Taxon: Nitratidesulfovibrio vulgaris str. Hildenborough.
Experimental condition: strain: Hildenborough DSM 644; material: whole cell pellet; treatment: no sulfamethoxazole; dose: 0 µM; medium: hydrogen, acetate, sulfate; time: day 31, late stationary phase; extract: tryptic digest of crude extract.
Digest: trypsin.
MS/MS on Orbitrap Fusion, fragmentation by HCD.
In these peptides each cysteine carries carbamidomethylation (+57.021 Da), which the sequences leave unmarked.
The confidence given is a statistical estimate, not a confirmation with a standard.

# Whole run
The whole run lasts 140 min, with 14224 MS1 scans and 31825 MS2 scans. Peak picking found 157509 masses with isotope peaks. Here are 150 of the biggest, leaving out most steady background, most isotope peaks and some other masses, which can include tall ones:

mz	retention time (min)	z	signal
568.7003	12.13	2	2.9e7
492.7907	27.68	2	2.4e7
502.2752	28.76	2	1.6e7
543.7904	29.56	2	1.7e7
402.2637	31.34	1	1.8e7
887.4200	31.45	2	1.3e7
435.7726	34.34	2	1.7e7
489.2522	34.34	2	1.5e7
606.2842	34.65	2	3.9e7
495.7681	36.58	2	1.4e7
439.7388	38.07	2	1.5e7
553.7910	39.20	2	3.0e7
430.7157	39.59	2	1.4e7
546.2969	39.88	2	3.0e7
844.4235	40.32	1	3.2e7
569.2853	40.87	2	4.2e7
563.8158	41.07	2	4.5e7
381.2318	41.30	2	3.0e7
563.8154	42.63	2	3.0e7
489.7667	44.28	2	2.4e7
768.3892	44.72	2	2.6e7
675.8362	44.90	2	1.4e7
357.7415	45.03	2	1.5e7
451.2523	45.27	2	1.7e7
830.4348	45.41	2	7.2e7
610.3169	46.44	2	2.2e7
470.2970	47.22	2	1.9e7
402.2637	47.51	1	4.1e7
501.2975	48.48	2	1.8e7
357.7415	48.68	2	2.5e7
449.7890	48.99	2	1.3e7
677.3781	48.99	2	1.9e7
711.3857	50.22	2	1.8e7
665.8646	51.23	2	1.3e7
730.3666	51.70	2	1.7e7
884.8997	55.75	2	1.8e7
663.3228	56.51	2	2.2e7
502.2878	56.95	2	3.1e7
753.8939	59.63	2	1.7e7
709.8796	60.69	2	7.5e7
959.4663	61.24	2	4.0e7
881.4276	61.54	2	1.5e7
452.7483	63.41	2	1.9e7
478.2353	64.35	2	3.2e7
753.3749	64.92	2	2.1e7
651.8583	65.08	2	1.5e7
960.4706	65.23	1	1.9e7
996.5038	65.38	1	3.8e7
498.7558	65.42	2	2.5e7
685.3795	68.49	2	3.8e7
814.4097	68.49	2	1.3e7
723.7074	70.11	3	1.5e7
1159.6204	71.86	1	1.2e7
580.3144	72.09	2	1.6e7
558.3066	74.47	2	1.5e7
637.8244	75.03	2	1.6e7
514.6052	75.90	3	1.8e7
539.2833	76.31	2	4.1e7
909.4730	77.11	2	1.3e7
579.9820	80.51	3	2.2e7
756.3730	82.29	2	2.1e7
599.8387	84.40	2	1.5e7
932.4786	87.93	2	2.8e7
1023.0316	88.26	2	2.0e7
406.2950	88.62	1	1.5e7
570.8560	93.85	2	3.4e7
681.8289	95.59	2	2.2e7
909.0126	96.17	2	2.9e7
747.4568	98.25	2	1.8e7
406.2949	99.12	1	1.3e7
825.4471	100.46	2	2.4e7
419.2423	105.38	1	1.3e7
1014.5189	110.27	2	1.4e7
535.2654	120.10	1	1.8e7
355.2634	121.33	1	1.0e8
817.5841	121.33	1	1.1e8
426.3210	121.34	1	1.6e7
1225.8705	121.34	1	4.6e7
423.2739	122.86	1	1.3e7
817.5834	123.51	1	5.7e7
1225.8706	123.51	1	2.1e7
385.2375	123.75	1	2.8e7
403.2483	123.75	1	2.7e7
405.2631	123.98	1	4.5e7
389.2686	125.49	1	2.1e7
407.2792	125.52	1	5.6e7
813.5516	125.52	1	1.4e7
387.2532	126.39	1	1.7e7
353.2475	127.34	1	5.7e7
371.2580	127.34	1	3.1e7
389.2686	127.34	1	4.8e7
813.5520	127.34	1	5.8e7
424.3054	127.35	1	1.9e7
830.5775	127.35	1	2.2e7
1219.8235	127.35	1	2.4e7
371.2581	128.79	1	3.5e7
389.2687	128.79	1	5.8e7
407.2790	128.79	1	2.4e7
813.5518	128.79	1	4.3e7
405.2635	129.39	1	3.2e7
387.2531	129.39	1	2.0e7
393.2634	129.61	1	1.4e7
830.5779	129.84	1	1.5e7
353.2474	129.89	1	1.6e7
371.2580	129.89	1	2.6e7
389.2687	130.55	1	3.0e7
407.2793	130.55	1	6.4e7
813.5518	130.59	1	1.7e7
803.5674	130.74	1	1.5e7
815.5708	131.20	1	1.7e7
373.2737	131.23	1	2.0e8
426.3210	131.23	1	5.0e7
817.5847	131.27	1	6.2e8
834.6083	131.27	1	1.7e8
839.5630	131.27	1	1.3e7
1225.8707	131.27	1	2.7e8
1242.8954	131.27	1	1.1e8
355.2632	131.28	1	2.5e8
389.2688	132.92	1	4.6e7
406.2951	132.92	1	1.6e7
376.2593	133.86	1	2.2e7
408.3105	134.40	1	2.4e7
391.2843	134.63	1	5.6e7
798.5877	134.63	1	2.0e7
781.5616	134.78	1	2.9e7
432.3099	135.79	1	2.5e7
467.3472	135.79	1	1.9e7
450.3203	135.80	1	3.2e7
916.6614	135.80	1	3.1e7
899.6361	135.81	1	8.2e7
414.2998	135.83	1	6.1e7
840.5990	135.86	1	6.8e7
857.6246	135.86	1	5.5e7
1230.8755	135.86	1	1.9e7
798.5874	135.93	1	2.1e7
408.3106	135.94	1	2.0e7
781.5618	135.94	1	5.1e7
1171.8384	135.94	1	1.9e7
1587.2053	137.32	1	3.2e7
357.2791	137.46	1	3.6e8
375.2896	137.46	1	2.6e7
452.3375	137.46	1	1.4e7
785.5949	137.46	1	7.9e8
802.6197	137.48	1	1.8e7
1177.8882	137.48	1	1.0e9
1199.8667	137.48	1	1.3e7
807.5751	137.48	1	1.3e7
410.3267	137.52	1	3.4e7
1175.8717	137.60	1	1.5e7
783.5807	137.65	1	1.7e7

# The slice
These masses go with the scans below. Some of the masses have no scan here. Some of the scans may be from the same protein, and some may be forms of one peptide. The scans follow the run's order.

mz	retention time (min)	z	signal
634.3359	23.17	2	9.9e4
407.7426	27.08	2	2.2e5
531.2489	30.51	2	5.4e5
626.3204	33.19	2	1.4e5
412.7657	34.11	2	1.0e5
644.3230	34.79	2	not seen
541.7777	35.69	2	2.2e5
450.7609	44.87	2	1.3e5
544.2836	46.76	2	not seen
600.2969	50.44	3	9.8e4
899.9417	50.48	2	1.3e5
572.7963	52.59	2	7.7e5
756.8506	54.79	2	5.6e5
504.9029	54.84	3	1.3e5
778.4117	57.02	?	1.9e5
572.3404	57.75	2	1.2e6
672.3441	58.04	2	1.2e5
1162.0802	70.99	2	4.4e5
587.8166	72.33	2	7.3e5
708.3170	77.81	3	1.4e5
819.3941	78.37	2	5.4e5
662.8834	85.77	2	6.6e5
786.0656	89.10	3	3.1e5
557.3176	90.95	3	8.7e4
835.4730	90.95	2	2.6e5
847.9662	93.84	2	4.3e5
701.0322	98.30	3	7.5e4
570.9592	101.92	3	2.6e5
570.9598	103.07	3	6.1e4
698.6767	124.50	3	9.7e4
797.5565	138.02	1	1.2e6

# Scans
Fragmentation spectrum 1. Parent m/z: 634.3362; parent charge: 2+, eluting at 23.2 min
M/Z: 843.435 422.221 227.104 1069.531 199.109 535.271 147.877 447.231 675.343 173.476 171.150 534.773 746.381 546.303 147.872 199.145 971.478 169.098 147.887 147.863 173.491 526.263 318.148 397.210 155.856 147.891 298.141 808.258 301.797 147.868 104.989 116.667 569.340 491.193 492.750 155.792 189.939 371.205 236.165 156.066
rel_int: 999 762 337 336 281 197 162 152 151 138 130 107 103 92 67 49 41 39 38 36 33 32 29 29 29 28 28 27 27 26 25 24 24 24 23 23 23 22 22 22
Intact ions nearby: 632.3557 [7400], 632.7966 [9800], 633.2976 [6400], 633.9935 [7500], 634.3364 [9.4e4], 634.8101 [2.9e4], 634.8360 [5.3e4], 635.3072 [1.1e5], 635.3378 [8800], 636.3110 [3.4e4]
Proposed peptide: VVPEPAEVSQGR, 99%
From: CusB-like barrel-sandwich hybrid domain-containing protein (DVU_2636, Q728G7)
Ions assigned: internal PA = 169.098; a2 = 171.150; internal PE-CO = 199.109; b2 = 199.145; internal PE = 227.104; internal EPA = 298.141; internal PAEV = 397.210; y8^2 = 422.221; y4 = 447.231; y10-H2O^2 = 526.263; y10^2 = 535.271; y5 = 546.303; y6 = 675.343; y7 = 746.381; y8 = 843.435; y10 = 1069.531

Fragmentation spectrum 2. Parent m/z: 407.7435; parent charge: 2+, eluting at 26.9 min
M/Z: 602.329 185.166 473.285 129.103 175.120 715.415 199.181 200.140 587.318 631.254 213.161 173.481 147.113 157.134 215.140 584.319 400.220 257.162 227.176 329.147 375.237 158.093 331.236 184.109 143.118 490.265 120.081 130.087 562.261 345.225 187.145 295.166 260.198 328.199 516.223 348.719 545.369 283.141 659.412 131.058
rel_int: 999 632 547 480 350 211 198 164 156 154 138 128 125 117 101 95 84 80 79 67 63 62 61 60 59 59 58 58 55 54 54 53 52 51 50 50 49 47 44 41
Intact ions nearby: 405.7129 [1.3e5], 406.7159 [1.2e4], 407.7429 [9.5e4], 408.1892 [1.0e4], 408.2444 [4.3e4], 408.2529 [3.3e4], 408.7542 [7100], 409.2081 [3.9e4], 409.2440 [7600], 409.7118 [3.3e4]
Proposed peptide: VLEGAAVR, 99%
From: Phenylalanine--tRNA ligase beta subunit (pheT, Q728S0)
Ions assigned: y1-NH3 = 158.093; y1 = 175.120; a2 = 185.166; b2 = 213.161; y2-NH3 = 257.162; y3-NH3 = 328.199; internal EGAA = 329.147; y3 = 345.225; y5 = 473.285; y6-H2O = 584.319; y6 = 602.329; y7 = 715.415

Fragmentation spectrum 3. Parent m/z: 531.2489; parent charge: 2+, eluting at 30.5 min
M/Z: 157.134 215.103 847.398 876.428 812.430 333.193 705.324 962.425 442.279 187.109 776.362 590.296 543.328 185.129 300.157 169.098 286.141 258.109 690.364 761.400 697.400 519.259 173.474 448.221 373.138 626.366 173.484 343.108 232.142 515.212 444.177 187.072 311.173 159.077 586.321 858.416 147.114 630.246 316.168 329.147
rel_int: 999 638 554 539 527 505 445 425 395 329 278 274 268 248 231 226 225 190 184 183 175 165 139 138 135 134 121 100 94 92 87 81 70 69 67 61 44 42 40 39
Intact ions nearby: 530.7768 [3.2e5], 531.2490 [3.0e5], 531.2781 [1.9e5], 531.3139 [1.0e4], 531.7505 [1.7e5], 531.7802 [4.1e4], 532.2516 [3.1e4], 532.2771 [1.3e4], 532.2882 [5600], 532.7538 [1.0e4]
Proposed peptide: VDAADAADWK, 99%
From: Phenylalanine--tRNA ligase beta subunit (pheT, Q728S0)
Ions assigned: y1 = 147.114; internal DA-CO = 159.077; internal DA = 187.072; a2 = 187.109; b2 = 215.103; internal DAA = 258.109; b3 = 286.141; y2-NH3 = 316.168; internal AADA = 329.147; y2 = 333.193; internal DAAD = 373.138; y3 = 448.221; y4 = 519.259; y5 = 590.296; y6 = 705.324; y7 = 776.362; y8 = 847.398; y9 = 962.425
Another precursor seems to contribute: AIDAM[Oxidation]TPIGR, 2+, precursor 530.78. Ions: b2 = 185.129; y2 = 232.142; b3 = 300.157; y4 = 442.279; y5 = 543.328; y6 = 690.364; y7 = 761.400; y8 = 876.428

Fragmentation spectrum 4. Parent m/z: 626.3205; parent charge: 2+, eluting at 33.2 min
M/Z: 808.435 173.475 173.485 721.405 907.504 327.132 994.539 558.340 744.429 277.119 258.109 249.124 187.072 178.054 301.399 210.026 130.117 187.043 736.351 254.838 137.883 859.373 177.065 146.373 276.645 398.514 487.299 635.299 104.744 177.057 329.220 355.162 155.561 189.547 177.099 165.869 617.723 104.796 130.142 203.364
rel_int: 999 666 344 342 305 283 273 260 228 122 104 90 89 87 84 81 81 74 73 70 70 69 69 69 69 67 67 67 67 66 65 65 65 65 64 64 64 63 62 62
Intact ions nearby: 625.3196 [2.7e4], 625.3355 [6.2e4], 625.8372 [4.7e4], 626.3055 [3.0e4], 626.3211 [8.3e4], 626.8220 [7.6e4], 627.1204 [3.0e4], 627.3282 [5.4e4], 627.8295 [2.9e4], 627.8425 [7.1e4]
Proposed peptide: ADASVSYAALQR, 99%
From: CusB-like barrel-sandwich hybrid domain-containing protein (DVU_2636, Q728G7)
Ions assigned: b2 = 187.072; b3 = 258.109; b4-H2O = 327.132; y4 = 487.299; y5 = 558.340; y6 = 721.405; y7 = 808.435; y8 = 907.504; y9 = 994.539

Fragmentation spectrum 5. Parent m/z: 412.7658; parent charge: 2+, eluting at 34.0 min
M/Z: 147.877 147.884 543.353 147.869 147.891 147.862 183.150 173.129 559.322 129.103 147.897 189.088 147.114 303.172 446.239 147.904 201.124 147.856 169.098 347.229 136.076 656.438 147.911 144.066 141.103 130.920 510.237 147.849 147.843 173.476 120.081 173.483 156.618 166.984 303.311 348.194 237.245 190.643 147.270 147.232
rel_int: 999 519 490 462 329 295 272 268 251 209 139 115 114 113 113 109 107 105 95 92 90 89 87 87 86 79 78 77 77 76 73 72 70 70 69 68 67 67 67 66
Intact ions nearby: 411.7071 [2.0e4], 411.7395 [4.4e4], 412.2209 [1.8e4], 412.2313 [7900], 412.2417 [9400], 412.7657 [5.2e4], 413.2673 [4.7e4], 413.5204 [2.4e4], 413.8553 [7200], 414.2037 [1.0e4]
Proposed peptide: APLPVTVK, 90%
From: Transporter, CorA family (DVU_2435, Q729B6)
Ions assigned: y1-H2O = 129.103; a2 = 141.103; y1 = 147.114; b2 = 169.098; y3 = 347.229; y5 = 543.353; y6 = 656.438

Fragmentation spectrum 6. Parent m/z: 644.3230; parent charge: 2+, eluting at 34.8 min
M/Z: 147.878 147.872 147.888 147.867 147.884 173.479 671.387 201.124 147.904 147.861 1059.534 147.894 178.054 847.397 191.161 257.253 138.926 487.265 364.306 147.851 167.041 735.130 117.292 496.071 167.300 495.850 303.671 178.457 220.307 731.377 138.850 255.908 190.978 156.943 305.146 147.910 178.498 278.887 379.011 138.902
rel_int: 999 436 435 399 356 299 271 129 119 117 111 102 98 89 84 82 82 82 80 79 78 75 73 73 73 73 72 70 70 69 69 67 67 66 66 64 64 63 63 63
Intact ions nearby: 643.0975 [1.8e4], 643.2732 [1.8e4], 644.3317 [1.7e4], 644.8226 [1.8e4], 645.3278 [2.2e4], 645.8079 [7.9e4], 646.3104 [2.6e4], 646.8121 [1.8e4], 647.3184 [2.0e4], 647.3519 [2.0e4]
Proposed peptide: EVCDIAITPNR, 45%
From: Phenylalanine--tRNA ligase beta subunit (pheT, Q728S0), if the peptide is right
Ions assigned: a2 = 201.124; y4 = 487.265; y6 = 671.387; y9 = 1059.534

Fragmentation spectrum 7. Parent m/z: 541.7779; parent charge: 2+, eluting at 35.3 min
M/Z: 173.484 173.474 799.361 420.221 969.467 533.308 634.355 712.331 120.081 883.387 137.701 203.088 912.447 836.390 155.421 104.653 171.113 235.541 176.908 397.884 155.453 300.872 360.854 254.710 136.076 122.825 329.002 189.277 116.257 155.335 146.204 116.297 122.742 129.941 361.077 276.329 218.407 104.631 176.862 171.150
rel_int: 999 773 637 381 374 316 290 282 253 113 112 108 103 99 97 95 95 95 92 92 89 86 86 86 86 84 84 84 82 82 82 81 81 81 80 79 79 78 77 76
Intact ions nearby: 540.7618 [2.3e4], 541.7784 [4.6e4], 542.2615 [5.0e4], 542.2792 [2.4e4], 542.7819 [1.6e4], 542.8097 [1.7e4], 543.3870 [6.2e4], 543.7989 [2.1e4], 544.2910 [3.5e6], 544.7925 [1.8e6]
Proposed peptide: LGLSSEASYR, 90%
From: Phenylalanine--tRNA ligase beta subunit (pheT, Q728S0)
Ions assigned: imm. Y = 136.076; b2 = 171.113; y6 = 712.331; y7 = 799.361; y8 = 912.447; y9 = 969.467

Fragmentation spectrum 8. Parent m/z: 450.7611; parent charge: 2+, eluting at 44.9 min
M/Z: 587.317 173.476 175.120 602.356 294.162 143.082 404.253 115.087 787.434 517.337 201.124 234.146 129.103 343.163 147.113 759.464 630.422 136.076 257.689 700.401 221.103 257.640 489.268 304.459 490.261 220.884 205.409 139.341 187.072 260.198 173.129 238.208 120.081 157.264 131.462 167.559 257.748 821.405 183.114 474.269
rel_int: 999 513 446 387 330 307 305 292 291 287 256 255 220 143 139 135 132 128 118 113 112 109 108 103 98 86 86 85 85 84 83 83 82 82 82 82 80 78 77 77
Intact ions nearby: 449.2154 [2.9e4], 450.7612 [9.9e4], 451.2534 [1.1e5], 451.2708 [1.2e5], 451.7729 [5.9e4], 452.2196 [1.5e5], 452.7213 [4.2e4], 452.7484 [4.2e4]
Proposed peptide: ISLPSIDR, 99%
From: CoA-substrate-specific enzyme activase, putative (DVU_2541, Q728R2)
Ions assigned: a2 = 173.129; y1 = 175.120; b2-H2O = 183.114; b2 = 201.124; y5^2 = 294.162; y4 = 490.261; y5 = 587.317; y6 = 700.401; y7 = 787.434
Another precursor seems to contribute: AAELLGISK, 2+, precursor 451.27. Ions: b2 = 143.082; y1 = 147.113; y2 = 234.146; y4 = 404.253; y5 = 517.337; y6 = 630.422; y7 = 759.464

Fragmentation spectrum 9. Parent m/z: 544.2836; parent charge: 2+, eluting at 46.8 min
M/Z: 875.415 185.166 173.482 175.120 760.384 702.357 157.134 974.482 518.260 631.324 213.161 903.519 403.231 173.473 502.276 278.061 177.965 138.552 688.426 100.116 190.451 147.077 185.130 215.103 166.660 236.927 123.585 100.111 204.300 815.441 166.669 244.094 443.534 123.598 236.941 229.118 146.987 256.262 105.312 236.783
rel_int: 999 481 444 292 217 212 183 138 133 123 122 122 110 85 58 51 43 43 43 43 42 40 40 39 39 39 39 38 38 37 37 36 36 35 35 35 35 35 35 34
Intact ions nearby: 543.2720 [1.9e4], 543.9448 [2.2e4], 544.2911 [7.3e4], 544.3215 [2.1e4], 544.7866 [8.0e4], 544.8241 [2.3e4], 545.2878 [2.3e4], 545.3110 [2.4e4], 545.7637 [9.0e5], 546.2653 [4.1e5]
Proposed peptide: LVDELDLDR, 90%
From: Phenylalanine--tRNA ligase beta subunit (pheT, Q728S0)
Ions assigned: y1 = 175.120; a2 = 185.166; b2 = 213.161; internal VD = 215.103; internal LD = 229.118; y3 = 403.231; y4 = 518.260; y6 = 760.384; y7 = 875.415; y8 = 974.482

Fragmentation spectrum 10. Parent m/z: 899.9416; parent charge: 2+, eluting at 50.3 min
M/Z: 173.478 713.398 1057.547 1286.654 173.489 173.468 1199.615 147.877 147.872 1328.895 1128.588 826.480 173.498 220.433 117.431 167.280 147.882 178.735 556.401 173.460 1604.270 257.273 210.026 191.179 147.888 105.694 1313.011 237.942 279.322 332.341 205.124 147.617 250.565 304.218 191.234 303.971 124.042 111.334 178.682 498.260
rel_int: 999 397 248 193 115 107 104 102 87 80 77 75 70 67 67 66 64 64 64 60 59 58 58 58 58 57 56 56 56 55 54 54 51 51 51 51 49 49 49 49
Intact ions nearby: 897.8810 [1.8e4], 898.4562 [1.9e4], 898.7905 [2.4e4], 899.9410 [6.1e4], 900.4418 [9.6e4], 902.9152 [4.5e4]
Proposed peptide: SPAEQSAACALPEGLAAR, 90%
From: Phosphate ABC transporter, ATP-binding protein, putative (DVU_2664, Q728D9)
Ions assigned: y7 = 713.398; y8 = 826.480; y10 = 1057.547; y11 = 1128.588; y12 = 1199.615; y13 = 1286.654

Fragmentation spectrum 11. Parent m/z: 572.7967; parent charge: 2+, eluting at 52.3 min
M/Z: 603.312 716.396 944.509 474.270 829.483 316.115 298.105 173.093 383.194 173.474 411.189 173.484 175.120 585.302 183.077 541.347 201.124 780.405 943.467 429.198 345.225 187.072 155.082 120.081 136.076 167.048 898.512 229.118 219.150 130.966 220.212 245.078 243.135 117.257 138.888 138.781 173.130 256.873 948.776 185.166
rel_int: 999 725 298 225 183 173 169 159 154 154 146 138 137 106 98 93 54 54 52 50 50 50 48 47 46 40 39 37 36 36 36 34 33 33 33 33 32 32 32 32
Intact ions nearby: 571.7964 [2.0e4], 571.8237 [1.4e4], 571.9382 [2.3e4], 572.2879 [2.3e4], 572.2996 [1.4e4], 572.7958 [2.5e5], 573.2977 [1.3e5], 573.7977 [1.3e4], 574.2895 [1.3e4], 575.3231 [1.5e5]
Proposed peptide: EADLIEEVAR, 99%
From: Phenylalanine--tRNA ligase beta subunit (pheT, Q728S0)
Ions assigned: a2 = 173.093; y1 = 175.120; b2-H2O = 183.077; internal AD = 187.072; internal DL-CO = 201.124; internal DL = 229.118; internal IE = 243.135; b3-H2O = 298.105; b3 = 316.115; y3 = 345.225; b4-H2O = 411.189; b4 = 429.198; y4 = 474.270; y5-H2O = 585.302; y5 = 603.312; y6 = 716.396; y7 = 829.483; y8 = 944.509

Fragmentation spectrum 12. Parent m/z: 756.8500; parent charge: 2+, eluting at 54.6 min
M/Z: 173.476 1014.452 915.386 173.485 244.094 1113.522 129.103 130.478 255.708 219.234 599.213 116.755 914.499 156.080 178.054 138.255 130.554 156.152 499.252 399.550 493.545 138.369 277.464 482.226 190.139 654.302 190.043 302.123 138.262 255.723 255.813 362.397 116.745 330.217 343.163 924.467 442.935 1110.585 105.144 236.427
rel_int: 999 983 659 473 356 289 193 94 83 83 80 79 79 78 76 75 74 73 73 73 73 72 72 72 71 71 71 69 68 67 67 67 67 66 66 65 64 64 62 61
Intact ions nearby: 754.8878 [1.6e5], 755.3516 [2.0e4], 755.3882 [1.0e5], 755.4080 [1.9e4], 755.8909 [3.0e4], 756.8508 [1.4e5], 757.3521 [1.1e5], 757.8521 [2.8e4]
Proposed peptide: GVDQVVCTYAMNR, 90%
From: Phenylalanine--tRNA ligase beta subunit (pheT, Q728S0)
Ions assigned: a2 = 129.103; internal VDQ = 343.163; b5-NH3 = 482.226; b5 = 499.252; y5 = 654.302; y7 = 915.386; y8 = 1014.452; y9 = 1113.522

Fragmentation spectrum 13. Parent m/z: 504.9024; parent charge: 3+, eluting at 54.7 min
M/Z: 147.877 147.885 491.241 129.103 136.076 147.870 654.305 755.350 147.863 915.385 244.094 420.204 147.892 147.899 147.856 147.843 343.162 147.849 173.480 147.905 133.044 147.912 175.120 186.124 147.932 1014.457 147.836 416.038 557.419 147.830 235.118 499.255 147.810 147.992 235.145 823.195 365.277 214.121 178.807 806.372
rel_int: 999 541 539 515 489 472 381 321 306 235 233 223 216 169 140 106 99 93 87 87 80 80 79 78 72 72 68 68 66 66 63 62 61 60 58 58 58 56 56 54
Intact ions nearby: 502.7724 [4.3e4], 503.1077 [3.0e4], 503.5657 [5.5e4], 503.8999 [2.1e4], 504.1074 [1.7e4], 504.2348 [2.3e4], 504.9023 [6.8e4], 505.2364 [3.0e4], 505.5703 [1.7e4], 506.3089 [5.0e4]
The same neutral mass as scan 12, at another charge and at about the same time. The peaks in common include that scan's b5, y5, y7 and y8.
Proposed peptide: GVDQVVCTYAMNR, 99%
From: Phenylalanine--tRNA ligase beta subunit (pheT, Q728S0)
Ions assigned: a2 = 129.103; imm. C(cam) = 133.044; imm. Y = 136.076; y1 = 175.120; internal VDQ = 343.162; y3 = 420.204; y4 = 491.241; b5 = 499.255; y5 = 654.305; y6 = 755.350; y7 = 915.385; y8 = 1014.457

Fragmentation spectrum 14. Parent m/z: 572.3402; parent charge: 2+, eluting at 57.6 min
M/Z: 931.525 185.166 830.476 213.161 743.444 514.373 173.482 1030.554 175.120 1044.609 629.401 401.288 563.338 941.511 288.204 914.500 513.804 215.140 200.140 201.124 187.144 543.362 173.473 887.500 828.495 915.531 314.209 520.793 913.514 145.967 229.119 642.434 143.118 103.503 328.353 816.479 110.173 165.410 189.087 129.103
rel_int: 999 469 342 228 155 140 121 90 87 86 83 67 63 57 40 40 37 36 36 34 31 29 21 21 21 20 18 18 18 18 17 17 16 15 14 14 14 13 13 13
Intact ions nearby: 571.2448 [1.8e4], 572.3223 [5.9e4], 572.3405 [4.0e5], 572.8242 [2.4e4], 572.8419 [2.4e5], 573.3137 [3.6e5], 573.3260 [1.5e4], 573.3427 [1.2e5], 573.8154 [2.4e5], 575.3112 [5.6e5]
Proposed peptide: VLTSNDLLIR, 99%
From: Phenylalanine--tRNA ligase beta subunit (pheT, Q728S0)
Ions assigned: y1 = 175.120; a2 = 185.166; internal LT-CO = 187.144; internal TS = 189.087; internal DL-CO = 201.124; b2 = 213.161; internal LT = 215.140; internal DL = 229.119; y2 = 288.204; b3 = 314.209; y3 = 401.288; y9-H2O^2 = 513.804; y4 = 514.373; prec-H2O^2 = 563.338; y5 = 629.401; y6 = 743.444; y7 = 830.476; y8-H2O = 913.514; y8-NH3 = 914.500; y8 = 931.525; y9 = 1044.609

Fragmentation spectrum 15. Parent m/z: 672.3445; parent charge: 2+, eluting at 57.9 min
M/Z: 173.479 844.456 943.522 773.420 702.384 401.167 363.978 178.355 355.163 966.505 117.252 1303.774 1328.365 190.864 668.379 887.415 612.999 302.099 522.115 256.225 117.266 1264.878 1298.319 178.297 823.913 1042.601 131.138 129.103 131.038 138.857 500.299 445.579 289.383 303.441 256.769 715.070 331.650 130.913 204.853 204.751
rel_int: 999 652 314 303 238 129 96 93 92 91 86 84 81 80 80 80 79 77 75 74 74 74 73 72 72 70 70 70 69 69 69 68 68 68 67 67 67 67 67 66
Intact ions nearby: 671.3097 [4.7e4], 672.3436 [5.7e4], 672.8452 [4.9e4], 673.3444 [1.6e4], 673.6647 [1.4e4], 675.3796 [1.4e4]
Proposed peptide: EGDVVAAGDELLR, 90%
From: CusB-like barrel-sandwich hybrid domain-containing protein (DVU_2636, Q728G7)
Ions assigned: b3 = 302.099; b4 = 401.167; y6 = 702.384; y7 = 773.420; y8 = 844.456; y9 = 943.522; y10 = 1042.601

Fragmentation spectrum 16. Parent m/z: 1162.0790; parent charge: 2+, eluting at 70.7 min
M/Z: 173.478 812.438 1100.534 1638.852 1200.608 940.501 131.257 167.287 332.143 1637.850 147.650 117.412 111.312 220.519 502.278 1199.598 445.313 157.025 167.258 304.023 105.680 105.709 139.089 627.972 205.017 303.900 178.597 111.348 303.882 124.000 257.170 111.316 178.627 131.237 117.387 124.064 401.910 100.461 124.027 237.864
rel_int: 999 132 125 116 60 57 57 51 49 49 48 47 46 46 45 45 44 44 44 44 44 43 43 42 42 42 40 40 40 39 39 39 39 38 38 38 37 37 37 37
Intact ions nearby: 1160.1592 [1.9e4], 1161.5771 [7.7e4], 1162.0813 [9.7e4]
Proposed peptide: VDVGQGEPLDIVCGAPNVAAGQR at M+1, 90%
From: Phenylalanine--tRNA ligase beta subunit (pheT, Q728S0)
Ions assigned: y5 = 502.278; y8 = 812.438; y10 = 940.501; y11 = 1100.534; y12 = 1199.598; y12 iso1 = 1200.608; y16 = 1637.850; y16 iso1 = 1638.852

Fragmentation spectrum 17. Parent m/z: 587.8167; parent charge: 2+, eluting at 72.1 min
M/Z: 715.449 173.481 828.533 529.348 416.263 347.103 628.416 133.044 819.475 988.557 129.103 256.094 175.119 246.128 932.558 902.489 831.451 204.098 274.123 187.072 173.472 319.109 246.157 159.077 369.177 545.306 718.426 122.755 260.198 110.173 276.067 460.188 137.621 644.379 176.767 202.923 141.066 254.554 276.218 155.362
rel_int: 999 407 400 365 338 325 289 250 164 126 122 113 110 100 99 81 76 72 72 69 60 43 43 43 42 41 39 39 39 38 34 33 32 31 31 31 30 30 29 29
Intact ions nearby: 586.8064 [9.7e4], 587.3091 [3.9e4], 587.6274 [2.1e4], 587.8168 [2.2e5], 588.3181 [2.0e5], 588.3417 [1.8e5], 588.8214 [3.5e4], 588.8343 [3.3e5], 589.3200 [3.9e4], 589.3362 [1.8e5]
Proposed peptide: ADCLSVLGLAR, 99%
From: Phenylalanine--tRNA ligase beta subunit (pheT, Q728S0)
Ions assigned: imm. C(cam) = 133.044; a2 = 159.077; y1 = 175.119; b2 = 187.072; internal CL-CO = 246.128; y2 = 246.157; internal CL = 274.123; internal DC = 276.067; a3 = 319.109; b3 = 347.103; y4 = 416.263; b4 = 460.188; y5 = 529.348; y6 = 628.416; y7 = 715.449; y8 = 828.533; y9 = 988.557

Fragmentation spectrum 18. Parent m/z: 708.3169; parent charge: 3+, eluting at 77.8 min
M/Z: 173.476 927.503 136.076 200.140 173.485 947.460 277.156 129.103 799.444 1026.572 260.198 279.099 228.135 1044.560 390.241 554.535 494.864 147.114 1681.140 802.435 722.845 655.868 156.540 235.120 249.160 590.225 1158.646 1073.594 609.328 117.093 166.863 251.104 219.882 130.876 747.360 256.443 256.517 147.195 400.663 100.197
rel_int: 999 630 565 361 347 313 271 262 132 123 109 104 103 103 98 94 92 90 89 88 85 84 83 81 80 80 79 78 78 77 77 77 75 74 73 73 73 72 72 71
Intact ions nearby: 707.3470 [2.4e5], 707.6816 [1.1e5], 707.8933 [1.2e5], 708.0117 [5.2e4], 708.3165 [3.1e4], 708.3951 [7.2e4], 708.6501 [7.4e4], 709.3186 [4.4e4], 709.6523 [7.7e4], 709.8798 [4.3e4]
Proposed peptide: YDSQWPHVEADADYADIK, 60%
From: Phenylalanine--tRNA ligase beta subunit (pheT, Q728S0), if the peptide is right
Ions assigned: y1-H2O = 129.103; imm. Y = 136.076; y1 = 147.114; a2 = 251.104; y2 = 260.198; b2 = 279.099; y5 = 609.328

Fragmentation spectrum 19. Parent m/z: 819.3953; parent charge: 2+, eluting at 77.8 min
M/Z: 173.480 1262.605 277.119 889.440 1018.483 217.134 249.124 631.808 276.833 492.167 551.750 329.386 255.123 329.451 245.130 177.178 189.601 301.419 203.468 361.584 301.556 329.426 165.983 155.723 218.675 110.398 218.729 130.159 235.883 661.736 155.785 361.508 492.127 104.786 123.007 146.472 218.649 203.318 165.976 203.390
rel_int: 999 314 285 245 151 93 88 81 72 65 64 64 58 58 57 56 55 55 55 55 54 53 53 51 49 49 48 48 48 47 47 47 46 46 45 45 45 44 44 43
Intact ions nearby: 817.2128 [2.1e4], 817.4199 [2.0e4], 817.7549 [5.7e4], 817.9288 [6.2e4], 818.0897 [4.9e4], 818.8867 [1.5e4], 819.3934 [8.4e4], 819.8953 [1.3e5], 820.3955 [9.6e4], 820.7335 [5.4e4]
Proposed peptide: EFVPFEGTAAELGDR, 90%
From: Phenylalanine--tRNA ligase beta subunit (pheT, Q728S0)
Ions assigned: a2 = 249.124; b2 = 277.119; y12^2 = 631.808; y9 = 889.440; y10 = 1018.483; y12 = 1262.605

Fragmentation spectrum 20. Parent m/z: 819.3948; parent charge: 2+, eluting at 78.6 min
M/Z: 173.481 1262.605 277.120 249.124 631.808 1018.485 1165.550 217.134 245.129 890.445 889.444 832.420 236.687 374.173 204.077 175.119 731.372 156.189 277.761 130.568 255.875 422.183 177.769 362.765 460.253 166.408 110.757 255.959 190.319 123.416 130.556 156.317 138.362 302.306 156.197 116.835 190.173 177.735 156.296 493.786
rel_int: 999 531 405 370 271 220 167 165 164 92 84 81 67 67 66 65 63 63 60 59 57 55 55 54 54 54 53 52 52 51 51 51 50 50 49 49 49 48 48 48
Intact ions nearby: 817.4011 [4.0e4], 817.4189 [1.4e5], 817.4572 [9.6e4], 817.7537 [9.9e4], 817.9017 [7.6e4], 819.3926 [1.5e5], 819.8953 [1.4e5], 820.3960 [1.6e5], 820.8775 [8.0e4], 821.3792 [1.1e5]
Same precursor as scan 19. Shared peaks include that scan's b2, y9, y10, y12 and y12^2.
Proposed peptide: EFVPFEGTAAELGDR, 99%
From: Phenylalanine--tRNA ligase beta subunit (pheT, Q728S0)
Ions assigned: y1 = 175.119; internal PF-CO = 217.134; internal PF = 245.129; a2 = 249.124; b2 = 277.120; internal PFE = 374.173; y4 = 460.253; y12^2 = 631.808; y7 = 731.372; y8 = 832.420; y9 = 889.444; y9 iso1 = 890.445; y10 = 1018.485; y11 = 1165.550; y12 = 1262.605

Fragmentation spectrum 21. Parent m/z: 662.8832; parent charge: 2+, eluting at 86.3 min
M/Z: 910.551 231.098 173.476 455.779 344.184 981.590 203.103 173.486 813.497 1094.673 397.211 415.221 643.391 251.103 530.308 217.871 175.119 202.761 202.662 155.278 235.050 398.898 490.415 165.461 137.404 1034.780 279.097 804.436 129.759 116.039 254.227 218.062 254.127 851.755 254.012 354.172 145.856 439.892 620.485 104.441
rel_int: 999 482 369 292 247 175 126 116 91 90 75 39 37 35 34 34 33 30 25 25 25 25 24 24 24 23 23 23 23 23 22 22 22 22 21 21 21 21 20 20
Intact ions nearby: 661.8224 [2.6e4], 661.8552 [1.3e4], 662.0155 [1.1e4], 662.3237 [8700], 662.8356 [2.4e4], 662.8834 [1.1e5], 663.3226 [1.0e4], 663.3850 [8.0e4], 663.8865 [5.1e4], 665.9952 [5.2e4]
Proposed peptide: TELAPGLLQNLR, 99%
From: Phenylalanine--tRNA ligase beta subunit (pheT, Q728S0)
Ions assigned: y1 = 175.119; a2 = 203.103; b2 = 231.098; b3 = 344.184; b4-H2O = 397.211; b4 = 415.221; y8^2 = 455.779; y4 = 530.308; y5 = 643.391; y7 = 813.497; y8 = 910.551; y9 = 981.590; y10 = 1094.673

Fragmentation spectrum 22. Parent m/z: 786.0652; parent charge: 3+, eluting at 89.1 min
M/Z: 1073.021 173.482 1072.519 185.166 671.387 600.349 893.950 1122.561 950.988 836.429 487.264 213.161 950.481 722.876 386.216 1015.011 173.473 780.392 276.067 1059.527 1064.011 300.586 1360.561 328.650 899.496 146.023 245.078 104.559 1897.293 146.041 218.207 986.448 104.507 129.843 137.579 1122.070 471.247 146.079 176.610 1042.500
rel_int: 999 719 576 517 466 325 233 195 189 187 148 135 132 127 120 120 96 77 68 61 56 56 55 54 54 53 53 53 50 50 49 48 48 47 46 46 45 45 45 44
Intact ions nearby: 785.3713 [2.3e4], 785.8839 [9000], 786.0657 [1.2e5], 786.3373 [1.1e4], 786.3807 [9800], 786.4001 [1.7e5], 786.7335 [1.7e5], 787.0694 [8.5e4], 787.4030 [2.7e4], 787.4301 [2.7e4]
Proposed peptide: LVDELDLDREVCDIAITPNR, 99%
From: Phenylalanine--tRNA ligase beta subunit (pheT, Q728S0)
Ions assigned: a2 = 185.166; b2 = 213.161; internal DE = 245.078; internal CD = 276.067; y3 = 386.216; internal ELDL = 471.247; y4 = 487.264; y5 = 600.349; y6 = 671.387; prec-NH3^3 = 780.392; y14^2 = 836.429; y15^2 = 893.950; y8 = 899.496; y16^2 = 950.481; y16^2 iso1 = 950.988; y17^2 = 1015.011; y9-NH3 = 1042.500; y9 = 1059.527; y18-NH3^2 = 1064.011; y18^2 = 1072.519; y18^2 iso1 = 1073.021

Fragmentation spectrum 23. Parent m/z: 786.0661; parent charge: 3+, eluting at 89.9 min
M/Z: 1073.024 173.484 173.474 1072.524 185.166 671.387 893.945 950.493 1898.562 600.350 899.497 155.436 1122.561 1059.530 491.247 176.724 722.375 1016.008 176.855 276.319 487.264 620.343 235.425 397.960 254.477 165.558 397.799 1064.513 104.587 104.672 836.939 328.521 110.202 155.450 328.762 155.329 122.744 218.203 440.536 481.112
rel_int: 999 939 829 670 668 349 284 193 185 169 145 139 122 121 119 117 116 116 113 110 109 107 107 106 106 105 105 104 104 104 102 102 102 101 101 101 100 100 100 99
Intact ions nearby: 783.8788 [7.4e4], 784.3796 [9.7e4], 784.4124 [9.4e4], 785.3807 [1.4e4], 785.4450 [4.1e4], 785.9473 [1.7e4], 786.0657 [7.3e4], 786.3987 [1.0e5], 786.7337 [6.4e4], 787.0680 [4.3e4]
Same precursor as scan 22. The peaks in common include that scan's y4, y5, y6, y8, y9, y15^2, y16^2 and y18^2.
Proposed peptide: LVDELDLDREVCDIAITPNR, 90%
From: Phenylalanine--tRNA ligase beta subunit (pheT, Q728S0)
Ions assigned: a2 = 185.166; y4 = 487.264; y5 = 600.350; y6 = 671.387; y12^2 = 722.375; y15^2 = 893.945; y8 = 899.497; y16^2 = 950.493; y9 = 1059.530; y18^2 = 1072.524; y18^2 iso1 = 1073.024

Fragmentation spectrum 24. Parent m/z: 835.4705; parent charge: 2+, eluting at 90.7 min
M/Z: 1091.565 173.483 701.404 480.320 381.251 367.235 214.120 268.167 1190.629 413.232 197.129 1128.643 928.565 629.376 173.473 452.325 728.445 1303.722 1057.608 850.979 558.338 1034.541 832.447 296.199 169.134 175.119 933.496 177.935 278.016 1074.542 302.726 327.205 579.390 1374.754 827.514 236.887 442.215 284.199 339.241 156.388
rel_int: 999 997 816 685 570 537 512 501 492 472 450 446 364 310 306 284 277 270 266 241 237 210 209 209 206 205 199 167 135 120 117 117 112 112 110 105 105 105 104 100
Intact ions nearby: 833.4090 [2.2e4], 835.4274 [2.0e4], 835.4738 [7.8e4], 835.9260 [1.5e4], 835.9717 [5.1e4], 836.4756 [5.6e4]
Proposed peptide: VPVALVGTTMPGGMVIK, 99%
From: Phenylalanine--tRNA ligase beta subunit (pheT, Q728S0)
Ions assigned: a2 = 169.134; b2 = 197.129; internal PVA = 268.167; internal VAL = 284.199; b3 = 296.199; a4 = 339.241; b4 = 367.235; internal PVAL = 381.251; internal PGGMV = 442.215; a5 = 452.325; b5 = 480.320; b6 = 579.390; y7 = 701.404; y8 = 832.447; y9 = 933.496; y10 = 1034.541; y11-NH3 = 1074.542; y11 = 1091.565; y12 = 1190.629; y13 = 1303.722; y14 = 1374.754

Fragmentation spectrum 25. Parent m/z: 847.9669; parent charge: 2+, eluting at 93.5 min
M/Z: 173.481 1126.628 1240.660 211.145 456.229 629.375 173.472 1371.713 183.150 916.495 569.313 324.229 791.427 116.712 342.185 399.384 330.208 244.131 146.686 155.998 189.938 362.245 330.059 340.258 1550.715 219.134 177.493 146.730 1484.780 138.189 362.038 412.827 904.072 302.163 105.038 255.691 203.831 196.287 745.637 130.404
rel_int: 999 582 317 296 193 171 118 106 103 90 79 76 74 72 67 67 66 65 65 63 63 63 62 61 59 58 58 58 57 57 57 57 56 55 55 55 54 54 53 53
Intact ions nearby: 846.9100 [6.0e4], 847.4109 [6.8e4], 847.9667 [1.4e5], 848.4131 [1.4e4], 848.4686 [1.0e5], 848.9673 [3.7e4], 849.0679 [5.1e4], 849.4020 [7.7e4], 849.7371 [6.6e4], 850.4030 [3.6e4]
Proposed peptide: IPIMNPLTADQNVLR, 99%
From: Phenylalanine--tRNA ligase beta subunit (pheT, Q728S0)
Ions assigned: a2 = 183.150; b2 = 211.145; b3 = 324.229; internal PIM = 342.185; internal PIMN = 456.229; b5 = 569.313; y5 = 629.375; y14^2 = 791.427; y8 = 916.495; y10 = 1126.628; y11 = 1240.660; y12 = 1371.713; y13 = 1484.780

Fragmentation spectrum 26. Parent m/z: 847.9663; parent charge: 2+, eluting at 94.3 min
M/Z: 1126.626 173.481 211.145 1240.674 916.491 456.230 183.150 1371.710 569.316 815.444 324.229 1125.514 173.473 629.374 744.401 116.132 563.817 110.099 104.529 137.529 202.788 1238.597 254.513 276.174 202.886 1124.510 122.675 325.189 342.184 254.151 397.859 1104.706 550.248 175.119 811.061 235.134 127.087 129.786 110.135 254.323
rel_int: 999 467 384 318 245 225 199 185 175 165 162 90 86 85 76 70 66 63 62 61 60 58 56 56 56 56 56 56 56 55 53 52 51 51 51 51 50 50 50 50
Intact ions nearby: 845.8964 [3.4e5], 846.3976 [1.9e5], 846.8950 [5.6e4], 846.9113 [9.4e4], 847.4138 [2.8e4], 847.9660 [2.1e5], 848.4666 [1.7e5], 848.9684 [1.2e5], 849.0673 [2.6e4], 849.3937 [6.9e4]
Same precursor as scan 25. Shared peaks include that scan's b2, b3, b5, y5, y8, y10, y11 and y12.
Proposed peptide: IPIMNPLTADQNVLR, 99%
From: Phenylalanine--tRNA ligase beta subunit (pheT, Q728S0)
Ions assigned: y1 = 175.119; a2 = 183.150; b2 = 211.145; b3 = 324.229; internal NPL = 325.189; internal PIM = 342.184; internal PIMN = 456.230; y10^2 = 563.817; b5 = 569.316; y5 = 629.374; y6 = 744.401; y7 = 815.444; y8 = 916.491; y10 = 1126.626; y11 = 1240.674; y12 = 1371.710

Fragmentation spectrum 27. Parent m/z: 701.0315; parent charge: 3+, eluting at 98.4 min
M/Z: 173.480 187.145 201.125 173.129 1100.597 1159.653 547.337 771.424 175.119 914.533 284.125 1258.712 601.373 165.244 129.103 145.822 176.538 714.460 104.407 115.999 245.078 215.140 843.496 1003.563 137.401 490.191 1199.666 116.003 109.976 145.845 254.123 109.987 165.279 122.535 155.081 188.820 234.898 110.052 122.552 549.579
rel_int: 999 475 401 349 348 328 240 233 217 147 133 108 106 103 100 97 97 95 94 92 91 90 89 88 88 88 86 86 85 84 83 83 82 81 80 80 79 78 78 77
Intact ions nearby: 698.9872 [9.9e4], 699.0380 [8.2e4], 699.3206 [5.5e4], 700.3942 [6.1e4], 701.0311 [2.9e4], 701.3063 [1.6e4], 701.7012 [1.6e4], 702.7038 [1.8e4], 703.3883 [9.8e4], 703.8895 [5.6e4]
Proposed peptide: TLDETPDAVGVDDILPFKR, 90%
From: Transporter, CorA family (DVU_2435, Q729B6)
Ions assigned: y1 = 175.119; a2 = 187.145; b2 = 215.140; internal PDA = 284.125; y4 = 547.337; y14^2 = 771.424; y8 = 1003.563; y10 = 1159.653; y11 = 1258.712
Another precursor seems to contribute: SLVGEAEIIVVDR, 2+, precursor 700.39. Ions: b2 = 201.125; y7 = 843.496; y8 = 914.533; y10 = 1100.597; y11 = 1199.666

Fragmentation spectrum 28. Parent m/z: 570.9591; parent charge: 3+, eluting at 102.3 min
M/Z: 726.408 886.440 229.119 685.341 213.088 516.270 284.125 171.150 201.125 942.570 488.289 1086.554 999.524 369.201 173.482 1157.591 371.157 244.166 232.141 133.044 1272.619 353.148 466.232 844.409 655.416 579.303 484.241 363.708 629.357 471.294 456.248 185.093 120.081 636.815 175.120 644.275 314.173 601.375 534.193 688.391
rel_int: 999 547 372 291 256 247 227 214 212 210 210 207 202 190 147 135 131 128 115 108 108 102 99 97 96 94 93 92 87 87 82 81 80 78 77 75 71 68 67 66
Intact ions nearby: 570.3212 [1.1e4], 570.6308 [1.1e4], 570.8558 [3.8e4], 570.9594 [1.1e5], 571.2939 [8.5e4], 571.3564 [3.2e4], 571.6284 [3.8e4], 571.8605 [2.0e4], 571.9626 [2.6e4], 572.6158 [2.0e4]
Proposed peptide: IDIPDASLCPLFHGR, 99%
From: Phenylalanine--tRNA ligase beta subunit (pheT, Q728S0)
Ions assigned: imm. F = 120.081; imm. C(cam) = 133.044; y1 = 175.120; internal PD-CO = 185.093; a2 = 201.125; internal PD = 213.088; b2 = 229.119; y2 = 232.141; internal PDA = 284.125; y6^2 = 363.708; y3 = 369.201; internal PDAS = 371.157; internal PDASL = 484.241; y4 = 516.270; y10^2 = 579.303; y5 = 629.357; y11^2 = 636.815; internal PDASLC = 644.275; y12^2 = 685.341; y6 = 726.408; y7 = 886.440; y8 = 999.524; y9 = 1086.554; y10 = 1157.591; y11 = 1272.619

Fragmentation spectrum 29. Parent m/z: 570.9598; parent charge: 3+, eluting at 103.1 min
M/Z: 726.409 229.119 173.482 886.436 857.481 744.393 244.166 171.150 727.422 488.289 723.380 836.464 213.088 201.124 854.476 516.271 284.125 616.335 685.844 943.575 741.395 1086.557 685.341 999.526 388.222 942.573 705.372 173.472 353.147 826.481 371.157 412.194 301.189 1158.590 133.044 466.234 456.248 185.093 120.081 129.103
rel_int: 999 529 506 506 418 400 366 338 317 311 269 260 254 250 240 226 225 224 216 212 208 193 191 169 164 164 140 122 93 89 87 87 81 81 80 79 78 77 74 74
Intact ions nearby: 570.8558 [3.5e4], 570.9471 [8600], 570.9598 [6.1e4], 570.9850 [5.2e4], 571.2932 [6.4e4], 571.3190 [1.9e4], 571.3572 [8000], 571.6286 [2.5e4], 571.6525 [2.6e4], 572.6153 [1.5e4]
The same precursor as scan 28. Shared peaks include scan 28's b2, y4, y6, y7, y8, y9 and y12^2.
Proposed peptide: IDIPDASLCPLFHGR, 99%
From: Phenylalanine--tRNA ligase beta subunit (pheT, Q728S0)
Ions assigned: imm. F = 120.081; imm. C(cam) = 133.044; a2 = 201.124; b2 = 229.119; internal PDA = 284.125; internal PDAS = 371.157; y4 = 516.271; y12^2 = 685.341; y12^2 iso1 = 685.844; y6 = 726.409; y7 = 886.436; y8 = 999.526; y9 = 1086.557
Another precursor seems to contribute: ESGRPLTILQDLSGPK, 3+, precursor 570.99. Ions: y2 = 244.166; y3 = 301.189; y4 = 388.222; y6 = 616.335; b7 = 741.395; y7 = 744.393; b8 = 854.476; y8 = 857.481

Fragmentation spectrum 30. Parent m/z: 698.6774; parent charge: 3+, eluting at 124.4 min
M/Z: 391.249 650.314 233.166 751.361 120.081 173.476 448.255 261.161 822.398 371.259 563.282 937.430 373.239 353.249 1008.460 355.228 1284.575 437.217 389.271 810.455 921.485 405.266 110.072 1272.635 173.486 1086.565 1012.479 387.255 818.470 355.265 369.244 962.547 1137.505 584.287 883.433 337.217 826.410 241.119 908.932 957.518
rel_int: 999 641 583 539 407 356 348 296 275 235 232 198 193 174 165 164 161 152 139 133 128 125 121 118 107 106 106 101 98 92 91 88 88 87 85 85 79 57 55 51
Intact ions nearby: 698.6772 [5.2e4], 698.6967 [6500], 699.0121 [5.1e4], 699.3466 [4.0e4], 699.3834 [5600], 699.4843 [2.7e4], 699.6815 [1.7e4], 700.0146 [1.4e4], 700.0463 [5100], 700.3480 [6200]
Proposed peptide: LFEVAHIFEADATSDTTAR, 99%
From: Phenylalanine--tRNA ligase beta subunit (pheT, Q728S0)
Ions assigned: imm. H = 110.072; imm. F = 120.081; a2 = 233.166; b2 = 261.161; internal EVAH = 437.217; y4 = 448.255; y5 = 563.282; y6 = 650.314; y7 = 751.361; b7 = 810.455; y8 = 822.398; y17-NH3^2 = 908.932; y9 = 937.430; b8 = 957.518; y10 = 1008.460; b9 = 1086.565; y11 = 1137.505; b11 = 1272.635; y12 = 1284.575

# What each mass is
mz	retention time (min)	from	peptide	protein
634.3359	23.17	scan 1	VVPEPAEVSQGR	CusB-like barrel-sandwich hybrid domain-containing protein (Q728G7)
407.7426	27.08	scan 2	VLEGAAVR	pheT
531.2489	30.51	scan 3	VDAADAADWK	pheT
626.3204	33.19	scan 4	ADASVSYAALQR	CusB-like barrel-sandwich hybrid domain-containing protein (Q728G7)
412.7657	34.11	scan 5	APLPVTVK	Transporter, CorA family (Q729B6)
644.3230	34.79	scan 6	EVCDIAITPNR (only a guess)	pheT, if the peptide is right
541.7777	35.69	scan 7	LGLSSEASYR	pheT
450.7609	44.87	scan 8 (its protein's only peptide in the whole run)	ISLPSIDR	CoA-substrate-specific enzyme activase, putative (Q728R2) (rests on one peptide)
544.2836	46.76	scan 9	LVDELDLDR	pheT
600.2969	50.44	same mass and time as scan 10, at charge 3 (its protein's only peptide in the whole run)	SPAEQSAACALPEGLAAR	Phosphate ABC transporter, ATP-binding protein, putative (Q728D9) (rests on one peptide)
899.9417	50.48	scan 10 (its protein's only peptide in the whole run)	SPAEQSAACALPEGLAAR	Phosphate ABC transporter, ATP-binding protein, putative (Q728D9) (rests on one peptide)
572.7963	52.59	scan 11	EADLIEEVAR	pheT
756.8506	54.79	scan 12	GVDQVVCTYAMNR	pheT
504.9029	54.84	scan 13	GVDQVVCTYAMNR	pheT
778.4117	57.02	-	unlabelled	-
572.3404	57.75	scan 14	VLTSNDLLIR	pheT
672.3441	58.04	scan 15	EGDVVAAGDELLR	CusB-like barrel-sandwich hybrid domain-containing protein (Q728G7)
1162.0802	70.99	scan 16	VDVGQGEPLDIVCGAPNVAAGQR at M+1	pheT
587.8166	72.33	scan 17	ADCLSVLGLAR	pheT
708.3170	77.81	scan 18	YDSQWPHVEADADYADIK (uncertain)	pheT, if the peptide is right
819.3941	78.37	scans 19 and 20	EFVPFEGTAAELGDR	pheT
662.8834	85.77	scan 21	TELAPGLLQNLR	pheT
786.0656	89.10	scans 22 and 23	LVDELDLDREVCDIAITPNR	pheT
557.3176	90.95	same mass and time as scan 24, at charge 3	VPVALVGTTMPGGMVIK	pheT
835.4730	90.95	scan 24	VPVALVGTTMPGGMVIK	pheT
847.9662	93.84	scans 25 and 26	IPIMNPLTADQNVLR	pheT
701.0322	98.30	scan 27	TLDETPDAVGVDDILPFKR	Transporter, CorA family (Q729B6)
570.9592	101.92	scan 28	IDIPDASLCPLFHGR	pheT
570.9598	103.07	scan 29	IDIPDASLCPLFHGR	pheT
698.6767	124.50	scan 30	LFEVAHIFEADATSDTTAR	pheT
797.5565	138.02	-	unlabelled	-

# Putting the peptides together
- Scans 1, 4 and 15: 3 peptides of CusB-like barrel-sandwich hybrid domain-containing protein (DVU_2636, Q728G7). These scans cover residues 58-70, 134-145 and 344-355 of its 389 residues.
- Scans 2, 3, 7, 9, 11, 12, 13, 14, 16, 17, 19, 20, 21, 22, 23, 24, 25, 26, 28, 29 and 30: 16 peptides of Phenylalanine--tRNA ligase beta subunit (pheT, Q728S0). These scans cover residues 10-24, 67-106, 147-177, 207-229, 298-307, 352-361, 365-377, 438-447, 460-469, 537-563 and 575-593 of its 798 residues. Scans 6 and 18 may belong here too.
- Scans 5 and 27: 2 peptides of Transporter, CorA family (DVU_2435, Q729B6). These scans cover residues 134-141 and 189-207 of its 344 residues.